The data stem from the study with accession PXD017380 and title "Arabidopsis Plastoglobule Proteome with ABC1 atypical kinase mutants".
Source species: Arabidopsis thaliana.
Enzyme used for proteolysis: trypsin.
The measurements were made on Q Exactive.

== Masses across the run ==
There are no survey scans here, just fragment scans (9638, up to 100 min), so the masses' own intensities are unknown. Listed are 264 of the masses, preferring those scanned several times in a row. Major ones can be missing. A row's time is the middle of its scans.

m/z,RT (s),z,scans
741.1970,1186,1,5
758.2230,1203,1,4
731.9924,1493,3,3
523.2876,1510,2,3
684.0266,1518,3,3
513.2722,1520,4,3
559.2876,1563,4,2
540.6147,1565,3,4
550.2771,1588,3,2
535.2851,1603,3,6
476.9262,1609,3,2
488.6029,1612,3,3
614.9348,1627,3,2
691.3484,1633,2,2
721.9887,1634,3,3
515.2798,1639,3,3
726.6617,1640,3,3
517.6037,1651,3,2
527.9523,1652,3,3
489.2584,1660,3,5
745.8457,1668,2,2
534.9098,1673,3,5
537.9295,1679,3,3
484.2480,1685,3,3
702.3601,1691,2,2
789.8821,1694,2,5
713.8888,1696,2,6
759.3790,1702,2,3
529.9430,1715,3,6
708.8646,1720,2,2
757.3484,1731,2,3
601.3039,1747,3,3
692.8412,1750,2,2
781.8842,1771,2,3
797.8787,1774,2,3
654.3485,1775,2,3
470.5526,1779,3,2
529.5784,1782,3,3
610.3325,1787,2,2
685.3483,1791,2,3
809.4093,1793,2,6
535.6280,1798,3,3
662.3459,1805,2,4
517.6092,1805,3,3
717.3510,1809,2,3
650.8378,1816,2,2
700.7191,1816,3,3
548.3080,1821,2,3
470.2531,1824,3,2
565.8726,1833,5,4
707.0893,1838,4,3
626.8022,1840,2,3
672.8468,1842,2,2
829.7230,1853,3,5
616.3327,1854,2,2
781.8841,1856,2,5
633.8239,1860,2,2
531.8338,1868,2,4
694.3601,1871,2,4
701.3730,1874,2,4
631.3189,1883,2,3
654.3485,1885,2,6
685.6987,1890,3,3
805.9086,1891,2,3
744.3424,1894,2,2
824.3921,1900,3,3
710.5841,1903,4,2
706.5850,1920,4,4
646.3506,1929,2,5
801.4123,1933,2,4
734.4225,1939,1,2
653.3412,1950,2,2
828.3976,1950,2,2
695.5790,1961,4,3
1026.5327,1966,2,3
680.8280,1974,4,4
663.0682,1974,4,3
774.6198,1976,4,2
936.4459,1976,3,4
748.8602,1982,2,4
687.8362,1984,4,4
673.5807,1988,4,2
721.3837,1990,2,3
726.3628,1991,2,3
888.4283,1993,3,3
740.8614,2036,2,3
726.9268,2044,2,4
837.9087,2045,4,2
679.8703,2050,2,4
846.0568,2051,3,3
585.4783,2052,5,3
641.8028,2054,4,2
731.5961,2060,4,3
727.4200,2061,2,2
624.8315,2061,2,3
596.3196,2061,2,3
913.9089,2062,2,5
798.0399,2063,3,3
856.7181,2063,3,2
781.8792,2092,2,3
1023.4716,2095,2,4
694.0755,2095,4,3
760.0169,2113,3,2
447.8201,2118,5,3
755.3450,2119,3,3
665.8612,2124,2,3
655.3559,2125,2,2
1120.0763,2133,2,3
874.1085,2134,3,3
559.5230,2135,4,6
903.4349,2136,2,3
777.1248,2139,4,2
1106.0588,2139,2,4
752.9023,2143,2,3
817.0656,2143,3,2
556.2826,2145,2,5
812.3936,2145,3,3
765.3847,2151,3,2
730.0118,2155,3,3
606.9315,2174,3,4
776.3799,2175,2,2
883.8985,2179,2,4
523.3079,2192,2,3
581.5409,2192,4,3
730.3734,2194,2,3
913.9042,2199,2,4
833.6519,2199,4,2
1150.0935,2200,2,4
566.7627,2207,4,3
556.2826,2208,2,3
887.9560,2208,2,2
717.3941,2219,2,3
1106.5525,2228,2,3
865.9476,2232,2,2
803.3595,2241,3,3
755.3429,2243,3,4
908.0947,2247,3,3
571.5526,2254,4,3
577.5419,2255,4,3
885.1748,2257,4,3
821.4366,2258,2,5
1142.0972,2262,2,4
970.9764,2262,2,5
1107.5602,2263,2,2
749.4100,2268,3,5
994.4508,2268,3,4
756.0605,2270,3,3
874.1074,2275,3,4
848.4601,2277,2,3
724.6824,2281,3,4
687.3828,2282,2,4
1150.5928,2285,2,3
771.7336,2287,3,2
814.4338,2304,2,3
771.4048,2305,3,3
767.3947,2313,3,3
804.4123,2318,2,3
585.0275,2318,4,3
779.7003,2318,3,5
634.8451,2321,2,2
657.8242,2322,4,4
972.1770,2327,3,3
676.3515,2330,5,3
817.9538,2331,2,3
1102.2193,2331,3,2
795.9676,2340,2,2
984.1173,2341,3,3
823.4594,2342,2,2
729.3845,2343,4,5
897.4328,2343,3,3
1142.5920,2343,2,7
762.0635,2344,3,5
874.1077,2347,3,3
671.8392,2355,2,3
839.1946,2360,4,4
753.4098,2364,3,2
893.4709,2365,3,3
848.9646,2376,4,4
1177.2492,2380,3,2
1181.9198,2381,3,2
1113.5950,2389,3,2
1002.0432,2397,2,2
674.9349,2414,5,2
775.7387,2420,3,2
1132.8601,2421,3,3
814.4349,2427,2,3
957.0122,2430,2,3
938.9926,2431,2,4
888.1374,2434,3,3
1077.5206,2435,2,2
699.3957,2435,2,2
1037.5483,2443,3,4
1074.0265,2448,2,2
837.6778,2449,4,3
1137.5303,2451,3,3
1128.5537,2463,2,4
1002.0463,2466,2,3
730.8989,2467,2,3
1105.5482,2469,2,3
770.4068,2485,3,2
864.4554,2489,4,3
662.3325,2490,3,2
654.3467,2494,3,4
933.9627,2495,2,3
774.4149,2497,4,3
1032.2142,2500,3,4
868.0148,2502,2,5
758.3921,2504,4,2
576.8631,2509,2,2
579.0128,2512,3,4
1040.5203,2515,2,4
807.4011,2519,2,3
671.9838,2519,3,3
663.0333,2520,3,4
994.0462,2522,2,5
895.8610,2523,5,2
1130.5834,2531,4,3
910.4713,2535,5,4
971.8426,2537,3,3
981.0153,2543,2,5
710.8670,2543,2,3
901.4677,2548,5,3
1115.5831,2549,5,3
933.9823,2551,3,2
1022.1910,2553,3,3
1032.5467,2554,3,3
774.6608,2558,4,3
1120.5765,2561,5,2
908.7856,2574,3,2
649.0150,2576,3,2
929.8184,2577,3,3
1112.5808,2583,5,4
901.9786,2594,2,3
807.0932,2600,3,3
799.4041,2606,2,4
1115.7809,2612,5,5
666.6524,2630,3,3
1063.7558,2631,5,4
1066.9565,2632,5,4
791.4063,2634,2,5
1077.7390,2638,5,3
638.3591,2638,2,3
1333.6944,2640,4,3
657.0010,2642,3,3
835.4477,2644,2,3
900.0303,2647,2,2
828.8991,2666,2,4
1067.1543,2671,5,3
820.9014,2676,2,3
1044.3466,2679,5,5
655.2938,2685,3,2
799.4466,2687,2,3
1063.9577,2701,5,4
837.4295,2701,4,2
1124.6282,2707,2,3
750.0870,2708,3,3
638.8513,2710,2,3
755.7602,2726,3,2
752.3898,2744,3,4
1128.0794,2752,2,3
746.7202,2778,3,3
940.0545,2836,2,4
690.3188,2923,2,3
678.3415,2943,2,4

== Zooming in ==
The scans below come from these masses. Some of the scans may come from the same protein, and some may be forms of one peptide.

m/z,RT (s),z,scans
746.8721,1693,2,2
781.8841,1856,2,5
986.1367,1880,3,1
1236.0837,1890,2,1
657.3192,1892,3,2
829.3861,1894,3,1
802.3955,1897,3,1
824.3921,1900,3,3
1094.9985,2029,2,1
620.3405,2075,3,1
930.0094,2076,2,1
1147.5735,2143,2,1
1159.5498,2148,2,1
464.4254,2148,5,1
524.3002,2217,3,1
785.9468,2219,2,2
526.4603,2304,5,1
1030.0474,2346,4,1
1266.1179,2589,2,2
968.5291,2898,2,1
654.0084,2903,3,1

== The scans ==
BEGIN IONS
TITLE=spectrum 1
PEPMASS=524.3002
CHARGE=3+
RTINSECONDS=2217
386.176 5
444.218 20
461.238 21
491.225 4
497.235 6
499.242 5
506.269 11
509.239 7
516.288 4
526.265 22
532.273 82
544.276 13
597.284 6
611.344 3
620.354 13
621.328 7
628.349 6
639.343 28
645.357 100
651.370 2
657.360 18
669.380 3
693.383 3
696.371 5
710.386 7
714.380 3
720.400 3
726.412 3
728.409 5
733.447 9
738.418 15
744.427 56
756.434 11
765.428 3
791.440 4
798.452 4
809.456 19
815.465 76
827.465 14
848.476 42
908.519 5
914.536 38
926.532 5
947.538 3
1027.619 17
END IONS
Likeliest peptide: GTGQTVIVAVLAQGEK (confidence 0.90)
Ion assignments: [(461.238, "y(4)"), (526.265, "b(6)-H2O"), (532.273, "y(5)"), (544.276, "b(6)"), (639.343, "b(7)-H2O"), (645.357, "y(6)"), (657.360, "b(7)"), (726.412, "y(7)-H2O"), (738.418, "b(8)-H2O"), (744.427, "y(7)"), (756.434, "b(8)"), (809.456, "b(9)-H2O"), (815.465, "y(8)"), (827.465, "b(9)"), (908.519, "b(10)-H2O"), (914.536, "y(9)"), (926.532, "b(10)"), (1027.619, "y(10)")]

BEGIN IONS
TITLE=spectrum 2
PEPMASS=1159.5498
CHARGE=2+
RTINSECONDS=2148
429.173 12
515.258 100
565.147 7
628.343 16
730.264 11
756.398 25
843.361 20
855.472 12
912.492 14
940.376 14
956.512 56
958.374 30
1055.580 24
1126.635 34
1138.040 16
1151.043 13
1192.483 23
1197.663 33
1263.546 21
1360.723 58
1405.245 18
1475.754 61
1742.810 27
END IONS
Likeliest peptide: FKEEDGIDYAAVTVQLPGGER with an aluminium ion in place of three protons (+23.958 Da); the site is not settled (confidence 0.90)
Ion assignments: [(429.173, "b(3)"), (515.258, "y(5)"), (628.343, "y(6)"), (730.264, "b(6)"), (756.398, "y(7)"), (843.361, "b(7)"), (855.472, "y(8)"), (940.376, "b(8)-H2O"), (956.512, "y(9)"), (958.374, "b(8)"), (1055.580, "y(10)"), (1126.635, "y(11)"), (1151.043, "parent-NH3++"), (1192.483, "b(10)"), (1197.663, "y(12)"), (1360.723, "y(13)"), (1475.754, "y(14)")]

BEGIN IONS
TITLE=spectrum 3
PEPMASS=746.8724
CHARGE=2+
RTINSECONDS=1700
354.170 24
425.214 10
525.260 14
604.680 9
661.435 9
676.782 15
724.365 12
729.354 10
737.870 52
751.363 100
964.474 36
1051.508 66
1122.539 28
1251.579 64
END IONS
Likeliest peptide: QLEASGRPESFSGK (confidence 0.90)
Ion assignments: [(525.260, "y(5)"), (724.365, "b(7)-H2O"), (964.474, "y(9)"), (1051.508, "y(10)"), (1122.539, "y(11)"), (1251.579, "y(12)")]

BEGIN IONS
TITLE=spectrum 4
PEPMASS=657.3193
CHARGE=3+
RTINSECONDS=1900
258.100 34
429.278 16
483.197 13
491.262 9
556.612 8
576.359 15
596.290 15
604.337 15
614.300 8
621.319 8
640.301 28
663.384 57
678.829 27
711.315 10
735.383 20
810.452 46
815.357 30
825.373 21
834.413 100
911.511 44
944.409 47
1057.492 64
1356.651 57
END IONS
Likeliest peptide: QC[+71.0371]PTIDGGSETFSFKPGK (confidence 0.90)
Ion assignments: [(429.278, "y(4)"), (483.197, "b(4)-H2O"), (576.359, "y(5)"), (596.290, "b(5)-H2O"), (614.300, "b(5)"), (621.319, "y(12)++"), (663.384, "y(6)"), (678.829, "y(13)++"), (711.315, "b(6)-H2O"), (735.383, "y(14)++"), (810.452, "y(7)"), (825.373, "b(8)-H2O"), (834.413, "y(16)++"), (911.511, "y(8)"), (1356.651, "y(13)")]

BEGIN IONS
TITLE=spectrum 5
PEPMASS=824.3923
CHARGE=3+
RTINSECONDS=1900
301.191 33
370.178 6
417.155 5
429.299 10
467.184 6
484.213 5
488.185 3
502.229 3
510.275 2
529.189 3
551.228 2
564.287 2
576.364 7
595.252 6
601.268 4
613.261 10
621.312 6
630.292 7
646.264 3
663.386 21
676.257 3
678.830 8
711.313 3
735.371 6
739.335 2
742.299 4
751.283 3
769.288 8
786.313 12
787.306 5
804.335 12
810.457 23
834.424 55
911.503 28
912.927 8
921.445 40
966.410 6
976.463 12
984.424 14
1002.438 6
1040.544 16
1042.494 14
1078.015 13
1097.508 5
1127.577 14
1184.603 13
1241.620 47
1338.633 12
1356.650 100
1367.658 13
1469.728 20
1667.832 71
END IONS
Relative to scan 4, the neutral mass is about 501.22 Da heavier. Shared peaks include scan 4's y(6), y(7), y(8), y(12)++, y(13), y(13)++, y(14)++ and y(16)++.
Likeliest peptide: GTGTANQC[+71.0371]PTIDGGSETFSFKPGK (confidence 0.90)
Ion assignments: [(301.191, "y(3)"), (370.178, "b(5)-H2O"), (417.155, "internal-NQC[+71.0371]"), (484.213, "b(6)-H2O"), (502.229, "b(6)"), (510.275, "internal-FSFK"), (564.287, "y(10)++"), (613.261, "b(7)-NH3"), (621.312, "y(12)++"), (630.292, "b(7)"), (663.386, "y(6)"), (678.830, "y(13)++"), (735.371, "y(14)++"), (786.313, "b(8)-H2O"), (787.306, "b(8)-NH3"), (804.335, "b(8)"), (810.457, "y(7)"), (834.424, "y(16)++"), (911.503, "y(8)"), (912.927, "y(17)-NH3++"), (921.445, "y(17)++"), (976.463, "y(18)-H2O++"), (984.424, "b(10)-H2O"), (1002.438, "b(10)"), (1040.544, "y(9)"), (1042.494, "y(19)++"), (1078.015, "y(20)++"), (1097.508, "b(11)-H2O"), (1127.577, "y(10)"), (1184.603, "y(11)"), (1241.620, "y(12)"), (1338.633, "y(13)-H2O"), (1356.650, "y(13)"), (1469.728, "y(14)"), (1667.832, "y(16)")]

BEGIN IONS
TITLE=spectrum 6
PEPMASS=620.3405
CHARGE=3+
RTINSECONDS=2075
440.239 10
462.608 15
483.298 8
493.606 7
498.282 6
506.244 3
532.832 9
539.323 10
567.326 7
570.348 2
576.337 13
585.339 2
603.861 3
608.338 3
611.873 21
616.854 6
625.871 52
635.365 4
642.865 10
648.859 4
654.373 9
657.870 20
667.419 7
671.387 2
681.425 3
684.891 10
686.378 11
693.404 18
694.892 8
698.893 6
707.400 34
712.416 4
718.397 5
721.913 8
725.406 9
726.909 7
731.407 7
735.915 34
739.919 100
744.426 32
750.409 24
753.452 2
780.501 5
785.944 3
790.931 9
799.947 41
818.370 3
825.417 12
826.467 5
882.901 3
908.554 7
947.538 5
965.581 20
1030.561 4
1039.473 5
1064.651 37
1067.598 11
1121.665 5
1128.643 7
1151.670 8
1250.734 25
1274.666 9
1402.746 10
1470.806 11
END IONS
Likeliest peptide: VPKDVKIQGVWYGQLE (confidence 0.50); VPKDVKIQGVWYGQIE (confidence 0.50)
Ion assignments (best match): [(483.298, "b(9)++"), (506.244, "internal-GVWY"), (532.832, "b(10)++"), (539.323, "b(5)"), (625.871, "b(11)++"), (667.419, "b(6)"), (698.893, "b(12)-NH3++"), (707.400, "b(12)++"), (726.909, "b(13)-H2O++"), (735.915, "b(13)++"), (780.501, "b(7)"), (790.931, "b(14)-H2O++"), (799.947, "b(14)++"), (908.554, "b(8)"), (965.581, "b(9)"), (1064.651, "b(10)"), (1250.734, "b(11)"), (1402.746, "y(12)-NH3"), (1470.806, "b(13)")]

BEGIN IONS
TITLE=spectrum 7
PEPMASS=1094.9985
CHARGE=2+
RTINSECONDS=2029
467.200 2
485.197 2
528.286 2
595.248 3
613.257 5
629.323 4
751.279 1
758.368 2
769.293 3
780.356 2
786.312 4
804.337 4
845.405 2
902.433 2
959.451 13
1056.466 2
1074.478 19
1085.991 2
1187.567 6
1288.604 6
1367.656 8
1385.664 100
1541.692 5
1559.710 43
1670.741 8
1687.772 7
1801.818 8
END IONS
Compared with scan 5, this peptide measures about 282.17 Da lighter. Shared peaks include that scan's b(8). Moved by the same mass: scan 5's y(7) to 528.286 (y(4) here), y(8) to 629.323 (y(5) here), y(9) to 758.368 (y(6) here), y(10) to 845.405 (y(7) here), y(11) to 902.433 (y(8) here).
Likeliest peptide: GTGTANQC[+71.0371]PTIDGGSETFSFK (confidence 0.90)
Ion assignments: [(485.197, "b(6)-NH3"), (528.286, "y(4)"), (613.257, "b(7)-NH3"), (629.323, "y(5)"), (758.368, "y(6)"), (780.356, "y(14)++"), (786.312, "b(8)-H2O"), (804.337, "b(8)"), (845.405, "y(7)"), (902.433, "y(8)"), (959.451, "y(9)"), (1056.466, "y(10)-H2O"), (1074.478, "y(10)"), (1085.991, "parent-H2O++"), (1187.567, "y(11)"), (1288.604, "y(12)"), (1367.656, "y(13)-H2O"), (1385.664, "y(13)"), (1541.692, "y(14)-H2O"), (1559.710, "y(14)"), (1670.741, "y(15)-NH3"), (1687.772, "y(15)"), (1801.818, "y(16)")]

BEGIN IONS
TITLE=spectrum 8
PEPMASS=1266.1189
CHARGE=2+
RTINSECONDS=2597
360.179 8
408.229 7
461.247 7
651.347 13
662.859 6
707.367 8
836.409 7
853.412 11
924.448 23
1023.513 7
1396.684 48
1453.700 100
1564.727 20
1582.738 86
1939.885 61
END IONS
Likeliest peptide: LTYTLDEIEGPFEVASDGSVNFK (confidence 0.99)
Ion assignments: [(408.229, "y(3)"), (461.247, "b(4)-H2O"), (651.347, "y(6)"), (707.367, "b(6)"), (836.409, "b(7)"), (853.412, "y(8)"), (924.448, "y(9)"), (1023.513, "y(10)"), (1396.684, "y(13)"), (1453.700, "y(14)"), (1564.727, "y(15)-H2O"), (1582.738, "y(15)"), (1939.885, "y(18)")]

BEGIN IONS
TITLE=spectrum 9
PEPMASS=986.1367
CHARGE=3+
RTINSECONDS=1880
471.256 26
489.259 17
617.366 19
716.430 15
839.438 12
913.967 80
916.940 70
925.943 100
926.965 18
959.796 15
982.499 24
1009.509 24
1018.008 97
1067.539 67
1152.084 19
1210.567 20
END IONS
Likeliest peptide: GGSTGYDNAVALPAGGRGDEEELVKENVK + an aluminium ion in place of three protons (+23.958 Da) (site open) (confidence 0.40)
Ion assignments: [(471.256, "y(4)-H2O"), (489.259, "y(4)"), (617.366, "y(5)"), (716.430, "y(6)"), (916.940, "y(17)-H2O++"), (925.943, "y(17)++"), (982.499, "y(8)"), (1009.509, "y(19)-NH3++"), (1018.008, "y(19)++"), (1067.539, "y(20)++")]

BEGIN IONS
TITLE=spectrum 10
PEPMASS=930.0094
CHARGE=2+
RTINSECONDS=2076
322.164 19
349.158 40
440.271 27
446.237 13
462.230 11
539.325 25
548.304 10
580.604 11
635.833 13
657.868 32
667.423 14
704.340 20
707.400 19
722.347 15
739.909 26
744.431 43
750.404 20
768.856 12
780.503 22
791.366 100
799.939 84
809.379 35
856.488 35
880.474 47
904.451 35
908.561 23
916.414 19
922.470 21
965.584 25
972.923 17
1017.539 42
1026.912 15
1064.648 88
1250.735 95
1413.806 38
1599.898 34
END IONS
Likeliest peptide: VPKDVKIQGVWYGQLE (confidence 0.50); VPKDVKIQGVWYGQIE (confidence 0.50)
Ion assignments (best match): [(539.325, "b(5)"), (667.423, "b(6)"), (707.400, "b(12)++"), (780.503, "b(7)"), (799.939, "b(14)++"), (856.488, "b(15)++"), (880.474, "y(15)++"), (908.561, "b(8)"), (965.584, "b(9)"), (1064.648, "b(10)"), (1250.735, "b(11)"), (1413.806, "b(12)")]

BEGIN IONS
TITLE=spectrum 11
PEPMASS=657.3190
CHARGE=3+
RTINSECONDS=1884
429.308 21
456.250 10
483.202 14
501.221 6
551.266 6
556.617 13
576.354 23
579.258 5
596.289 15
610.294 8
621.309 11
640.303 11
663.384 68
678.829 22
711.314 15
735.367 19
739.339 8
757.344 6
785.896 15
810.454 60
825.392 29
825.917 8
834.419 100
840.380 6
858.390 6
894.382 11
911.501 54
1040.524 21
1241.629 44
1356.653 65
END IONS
The same precursor as scan 4 and at about the same time. The peaks in common include scan 4's y(6), y(7), y(8), y(12)++, y(13), y(13)++, y(14)++ and y(16)++.
Likeliest peptide: QC[+71.0371]PTIDGGSETFSFKPGK (confidence 0.90)
Ion assignments: [(456.250, "y(8)++"), (483.202, "b(4)-H2O"), (501.221, "b(4)"), (556.617, "y(16)+++"), (576.354, "y(5)"), (596.289, "b(5)-H2O"), (621.309, "y(12)++"), (663.384, "y(6)"), (678.829, "y(13)++"), (711.314, "b(6)-H2O"), (735.367, "y(14)++"), (785.896, "y(15)++"), (810.454, "y(7)"), (825.917, "y(16)-NH3++"), (834.419, "y(16)++"), (911.501, "y(8)"), (1040.524, "y(9)"), (1241.629, "y(12)"), (1356.653, "y(13)")]

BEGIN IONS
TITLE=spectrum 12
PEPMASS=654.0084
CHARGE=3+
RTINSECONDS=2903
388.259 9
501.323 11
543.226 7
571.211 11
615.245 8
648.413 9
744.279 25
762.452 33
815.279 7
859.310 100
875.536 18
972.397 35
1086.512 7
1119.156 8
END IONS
Likeliest peptide: VNFTEEDLLINFLAAVK + an aluminium ion in place of three protons (+23.958 Da) (site open) (confidence 0.90)
Ion assignments: [(388.259, "y(4)"), (615.245, "b(5)"), (648.413, "y(6)"), (744.279, "b(6)"), (762.452, "y(7)"), (859.310, "b(7)"), (875.536, "y(8)"), (972.397, "b(8)")]

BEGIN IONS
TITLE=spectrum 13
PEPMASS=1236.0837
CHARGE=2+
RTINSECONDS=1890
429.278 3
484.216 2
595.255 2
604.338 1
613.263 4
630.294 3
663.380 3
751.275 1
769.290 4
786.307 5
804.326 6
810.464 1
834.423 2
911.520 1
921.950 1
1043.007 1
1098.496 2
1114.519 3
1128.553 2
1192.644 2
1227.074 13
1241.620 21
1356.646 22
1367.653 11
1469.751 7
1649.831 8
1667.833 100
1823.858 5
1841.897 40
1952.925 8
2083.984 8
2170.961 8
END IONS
Same neutral mass as scan 5, at another charge and at about the same time. The peaks in common include scan 5's b(8), y(6), y(7), y(12), y(13), y(14), y(16) and y(16)++.
Likeliest peptide: GTGTANQC[+71.0371]PTIDGGSETFSFKPGK (confidence 0.90)
Ion assignments: [(429.278, "y(4)"), (484.216, "b(6)-H2O"), (613.263, "b(7)-NH3"), (630.294, "b(7)"), (663.380, "y(6)"), (786.307, "b(8)-H2O"), (804.326, "b(8)"), (810.464, "y(7)"), (834.423, "y(16)++"), (1098.496, "b(11)-NH3"), (1128.553, "y(21)++"), (1227.074, "parent-H2O++"), (1241.620, "y(12)"), (1356.646, "y(13)"), (1469.751, "y(14)"), (1649.831, "y(16)-H2O"), (1667.833, "y(16)"), (1823.858, "y(17)-H2O"), (1841.897, "y(17)"), (1952.925, "y(18)-NH3"), (2083.984, "y(19)"), (2170.961, "b(21)")]

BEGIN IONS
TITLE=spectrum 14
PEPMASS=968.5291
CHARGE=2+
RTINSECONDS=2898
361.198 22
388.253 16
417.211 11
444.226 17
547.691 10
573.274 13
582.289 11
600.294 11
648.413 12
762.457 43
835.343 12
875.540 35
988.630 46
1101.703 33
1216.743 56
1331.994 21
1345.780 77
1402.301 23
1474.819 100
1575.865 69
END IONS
Against scan 12, the neutral mass is about 23.96 Da lighter. Recurring here: that scan's y(4), y(6), y(7) and y(8). Shifted by that mass: that scan's b(7) to 835.343.
Likeliest peptide: VNFTEEDLLINFLAAVK (confidence 0.99)
Ion assignments: [(388.253, "y(4)"), (444.226, "b(4)-H2O"), (573.274, "b(5)-H2O"), (648.413, "y(6)"), (762.457, "y(7)"), (835.343, "b(7)"), (875.540, "y(8)"), (988.630, "y(9)"), (1101.703, "y(10)"), (1216.743, "y(11)"), (1345.780, "y(12)"), (1474.819, "y(13)"), (1575.865, "y(14)")]

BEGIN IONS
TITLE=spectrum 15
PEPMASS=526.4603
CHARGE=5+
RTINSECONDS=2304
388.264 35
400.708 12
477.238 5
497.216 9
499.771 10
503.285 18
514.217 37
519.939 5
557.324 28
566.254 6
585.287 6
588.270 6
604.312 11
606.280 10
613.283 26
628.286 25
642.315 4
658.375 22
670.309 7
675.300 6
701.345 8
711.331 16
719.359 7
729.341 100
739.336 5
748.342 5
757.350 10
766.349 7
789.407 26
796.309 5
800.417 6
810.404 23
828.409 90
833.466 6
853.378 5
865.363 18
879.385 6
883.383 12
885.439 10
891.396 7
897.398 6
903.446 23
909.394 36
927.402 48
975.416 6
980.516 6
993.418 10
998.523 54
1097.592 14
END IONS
Likeliest peptide: no reliable match

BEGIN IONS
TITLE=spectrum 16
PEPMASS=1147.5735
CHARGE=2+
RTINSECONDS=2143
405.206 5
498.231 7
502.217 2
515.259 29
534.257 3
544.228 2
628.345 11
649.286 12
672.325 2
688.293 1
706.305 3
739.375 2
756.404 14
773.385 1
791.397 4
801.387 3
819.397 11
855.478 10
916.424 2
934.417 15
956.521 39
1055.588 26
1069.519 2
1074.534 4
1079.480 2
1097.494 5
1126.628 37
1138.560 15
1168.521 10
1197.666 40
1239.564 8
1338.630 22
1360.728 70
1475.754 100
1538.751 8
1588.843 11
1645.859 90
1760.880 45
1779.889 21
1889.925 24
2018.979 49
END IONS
Against scan 2, this peptide measures about 23.95 Da lighter. The peaks in common include scan 2's y(7), y(8), y(9), y(10), y(11), y(12), y(13) and y(14). Shifted by that mass: that scan's b(6) to 706.305, b(7) to 819.397, b(8) to 934.417, b(10) to 1168.521.
Likeliest peptide: FKEEDGIDYAAVTVQLPGGER (confidence 0.99)
Ion assignments: [(498.231, "y(5)-NH3"), (502.217, "internal-KEED"), (515.259, "y(5)"), (534.257, "b(4)"), (628.345, "y(6)"), (649.286, "b(5)"), (688.293, "b(6)-H2O"), (706.305, "b(6)"), (739.375, "y(7)-NH3"), (756.404, "y(7)"), (791.397, "a(7)"), (801.387, "b(7)-H2O"), (819.397, "b(7)"), (855.478, "y(8)"), (934.417, "b(8)"), (956.521, "y(9)"), (1055.588, "y(10)"), (1079.480, "b(9)-H2O"), (1097.494, "b(9)"), (1126.628, "y(11)"), (1138.560, "parent-H2O++"), (1168.521, "b(10)"), (1197.666, "y(12)"), (1239.564, "b(11)"), (1338.630, "b(12)"), (1360.728, "y(13)"), (1475.754, "y(14)"), (1538.751, "b(14)"), (1588.843, "y(15)"), (1645.859, "y(16)"), (1760.880, "y(17)"), (1779.889, "b(16)"), (1889.925, "y(18)"), (2018.979, "y(19)")]

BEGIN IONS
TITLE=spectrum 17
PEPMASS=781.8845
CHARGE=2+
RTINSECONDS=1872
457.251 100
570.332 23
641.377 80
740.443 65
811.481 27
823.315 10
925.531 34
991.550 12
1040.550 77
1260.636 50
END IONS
Likeliest peptide: GGSTGYDNAVALPAGGR (confidence 0.99)
Ion assignments: [(457.251, "y(5)"), (570.332, "y(6)"), (641.377, "y(7)"), (740.443, "y(8)"), (811.481, "y(9)"), (823.315, "b(9)"), (925.531, "y(10)"), (1040.550, "y(11)"), (1260.636, "y(13)")]

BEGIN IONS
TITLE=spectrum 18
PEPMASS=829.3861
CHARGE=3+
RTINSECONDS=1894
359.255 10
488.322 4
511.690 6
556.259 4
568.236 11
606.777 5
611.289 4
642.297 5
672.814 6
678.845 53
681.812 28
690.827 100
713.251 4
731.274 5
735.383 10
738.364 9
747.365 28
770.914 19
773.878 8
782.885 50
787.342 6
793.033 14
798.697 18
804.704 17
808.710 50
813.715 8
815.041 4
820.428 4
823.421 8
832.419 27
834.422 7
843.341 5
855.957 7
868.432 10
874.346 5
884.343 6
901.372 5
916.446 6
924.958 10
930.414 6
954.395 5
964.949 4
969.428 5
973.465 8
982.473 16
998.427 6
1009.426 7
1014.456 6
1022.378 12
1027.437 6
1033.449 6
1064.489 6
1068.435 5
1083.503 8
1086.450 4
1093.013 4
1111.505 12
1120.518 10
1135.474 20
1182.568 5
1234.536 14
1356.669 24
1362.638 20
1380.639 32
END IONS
Likeliest peptide: GGSTGYDNAVALPAGGRGDEEELVK + an aluminium ion in place of three protons (+23.958 Da) (site open) (confidence 0.40)
Ion assignments: [(606.777, "y(11)++"), (642.297, "y(12)++"), (681.812, "y(13)-H2O++"), (690.827, "y(13)++"), (738.364, "y(14)-H2O++"), (747.365, "y(14)++"), (773.878, "y(15)-H2O++"), (782.885, "y(15)++"), (823.421, "y(16)-H2O++"), (832.419, "y(16)++"), (916.446, "y(18)-NH3++"), (924.958, "y(18)++"), (973.465, "y(19)-H2O++"), (982.473, "y(19)++"), (1083.503, "y(21)-H2O++"), (1362.638, "y(13)-H2O"), (1380.639, "y(13)")]

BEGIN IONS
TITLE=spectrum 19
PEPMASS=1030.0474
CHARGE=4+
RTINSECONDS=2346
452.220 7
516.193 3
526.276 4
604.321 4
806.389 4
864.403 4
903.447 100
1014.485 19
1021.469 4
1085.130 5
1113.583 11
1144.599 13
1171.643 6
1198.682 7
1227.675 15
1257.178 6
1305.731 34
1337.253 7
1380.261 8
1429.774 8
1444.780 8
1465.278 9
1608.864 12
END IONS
Likeliest peptide: NTAASVGEITLKVTKSKPETGEVIGVFESLQPSDTDLGAK (confidence 0.60)
Ion assignments: [(452.220, "y(9)++"), (516.193, "internal-PSDTD"), (604.321, "y(6)"), (806.389, "y(8)"), (903.447, "y(9)"), (1014.485, "y(10)-NH3"), (1144.599, "y(11)"), (1227.675, "b(24)++"), (1305.731, "b(26)++")]

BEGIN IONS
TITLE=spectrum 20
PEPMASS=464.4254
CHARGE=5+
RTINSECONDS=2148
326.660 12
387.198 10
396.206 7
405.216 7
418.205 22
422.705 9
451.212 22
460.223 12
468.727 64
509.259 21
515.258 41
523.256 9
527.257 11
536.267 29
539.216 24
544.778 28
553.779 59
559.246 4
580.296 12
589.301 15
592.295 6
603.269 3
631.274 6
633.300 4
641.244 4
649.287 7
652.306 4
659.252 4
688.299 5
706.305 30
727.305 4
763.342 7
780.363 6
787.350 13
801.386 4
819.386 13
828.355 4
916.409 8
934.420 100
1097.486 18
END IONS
Likeliest peptide: FKEEDGIDYAAVTVQLPGGER with an aluminium ion in place of three protons (+23.958 Da); the site is not settled (confidence 0.40)
Ion assignments: [(326.660, "y(6)++"), (387.198, "b(3)-H2O"), (405.216, "b(3)"), (539.216, "y(5)"), (631.274, "b(5)-H2O"), (649.287, "b(5)"), (652.306, "y(6)"), (688.299, "b(6)-H2O"), (706.305, "b(6)"), (763.342, "y(7)-NH3"), (780.363, "y(7)"), (801.386, "b(7)-H2O"), (819.386, "b(7)"), (916.409, "b(8)-H2O"), (934.420, "b(8)"), (1097.486, "b(9)")]

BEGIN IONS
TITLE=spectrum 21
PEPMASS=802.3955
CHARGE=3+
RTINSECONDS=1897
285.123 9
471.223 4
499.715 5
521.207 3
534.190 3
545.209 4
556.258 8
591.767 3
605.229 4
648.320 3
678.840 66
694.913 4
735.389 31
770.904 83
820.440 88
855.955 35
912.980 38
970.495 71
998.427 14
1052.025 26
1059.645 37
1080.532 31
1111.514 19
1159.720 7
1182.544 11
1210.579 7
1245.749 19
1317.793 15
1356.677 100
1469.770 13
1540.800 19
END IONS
Likeliest peptide: GSTGYDNAVALPAGGRGDEEELVK (confidence 0.90)
Ion assignments: [(285.123, "b(4)-H2O"), (678.840, "y(13)++"), (735.389, "y(14)++"), (770.904, "y(15)++"), (820.440, "y(16)++"), (855.955, "y(17)++"), (912.980, "y(18)++"), (970.495, "y(19)++"), (1052.025, "y(20)++"), (1080.532, "y(21)++"), (1356.677, "y(13)"), (1469.770, "y(14)"), (1540.800, "y(15)")]

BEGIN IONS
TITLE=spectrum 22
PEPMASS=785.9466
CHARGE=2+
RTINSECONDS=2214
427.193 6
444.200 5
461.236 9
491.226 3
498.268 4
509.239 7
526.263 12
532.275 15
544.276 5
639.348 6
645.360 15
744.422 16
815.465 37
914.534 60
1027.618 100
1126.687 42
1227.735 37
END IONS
The same neutral mass as scan 1, at another charge and at about the same time. Shared peaks include that scan's b(6), y(4), y(5), y(6), y(7), y(8), y(9) and y(10).
Likeliest peptide: GTGQTVIVAVLAQGEK (confidence 0.99)
Ion assignments: [(427.193, "b(5)-H2O"), (461.236, "y(4)"), (526.263, "b(6)-H2O"), (532.275, "y(5)"), (544.276, "b(6)"), (639.348, "b(7)-H2O"), (645.360, "y(6)"), (744.422, "y(7)"), (815.465, "y(8)"), (914.534, "y(9)"), (1027.618, "y(10)"), (1126.687, "y(11)"), (1227.735, "y(12)")]

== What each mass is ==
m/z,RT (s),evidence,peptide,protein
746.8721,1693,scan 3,QLEASGRPESFSGK,a variant or close relative of PSBO1
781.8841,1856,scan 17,GGSTGYDNAVALPAGGR,PSBO1 (or a close relative)
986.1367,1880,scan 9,GGSTGYDNAVALPAGGRGDEEELVKENVK + an aluminium ion in place of three protons (+23.958 Da) (site open) (only a guess),"PSBO1, if the peptide is right"
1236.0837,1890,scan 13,GTGTANQC[+71.0371]PTIDGGSETFSFKPGK,PSBO1
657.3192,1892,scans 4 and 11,QC[+71.0371]PTIDGGSETFSFKPGK,PSBO1
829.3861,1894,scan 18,"GGSTGYDNAVALPAGGRGDEEELVK and an aluminium ion in place of three protons (+23.958 Da), position not fixed by the fragments (only a guess)","PSBO1, if the peptide is right"
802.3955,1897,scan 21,GSTGYDNAVALPAGGRGDEEELVK,PSBO1
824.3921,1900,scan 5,GTGTANQC[+71.0371]PTIDGGSETFSFKPGK,PSBO1
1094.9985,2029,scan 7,GTGTANQC[+71.0371]PTIDGGSETFSFK,PSBO1 (or a close relative)
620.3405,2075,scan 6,VPKDVKIQGVWYGQLE (I or L uncertain),PSBO1 (or a close relative)
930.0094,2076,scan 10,VPKDVKIQGVWYGQLE (I or L uncertain),PSBO1 (or a close relative)
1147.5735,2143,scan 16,FKEEDGIDYAAVTVQLPGGER,PSBO1 (or a close relative)
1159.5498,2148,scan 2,"FKEEDGIDYAAVTVQLPGGER plus an aluminium ion in place of three protons (+23.958 Da), site not determined",PSBO1 (or a close relative)
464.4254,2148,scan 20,FKEEDGIDYAAVTVQLPGGER with an aluminium ion in place of three protons (+23.958 Da); the site is not settled (only a guess),"PSBO1 (or a close relative), if the peptide is right"
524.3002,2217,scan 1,GTGQTVIVAVLAQGEK,RPL1
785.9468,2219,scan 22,GTGQTVIVAVLAQGEK,RPL1
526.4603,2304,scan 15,unknown,-
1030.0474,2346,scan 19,NTAASVGEITLKVTKSKPETGEVIGVFESLQPSDTDLGAK (uncertain),"PSBO1, if the peptide is right"
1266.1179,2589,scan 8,LTYTLDEIEGPFEVASDGSVNFK,PSBO1
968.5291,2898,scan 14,VNFTEEDLLINFLAAVK,RPL1
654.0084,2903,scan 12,VNFTEEDLLINFLAAVK + an aluminium ion in place of three protons (+23.958 Da) (site open),RPL1

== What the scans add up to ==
- Scans 1, 12, 14 and 22: 2 peptides of Large ribosomal subunit protein uL1c (RPL1, Q9LY66). These scans cover residues 176-191 and 286-302 of its 346 residues.
- Scans 2, 3, 4, 5, 6, 7, 8, 10, 11, 13, 16, 17 and 21: 9 peptides of Oxygen-evolving enhancer protein 1-1, chloroplastic (PSBO1, P23321) or of its close relatives. Scans 9, 18, 19 and 20 may belong here too.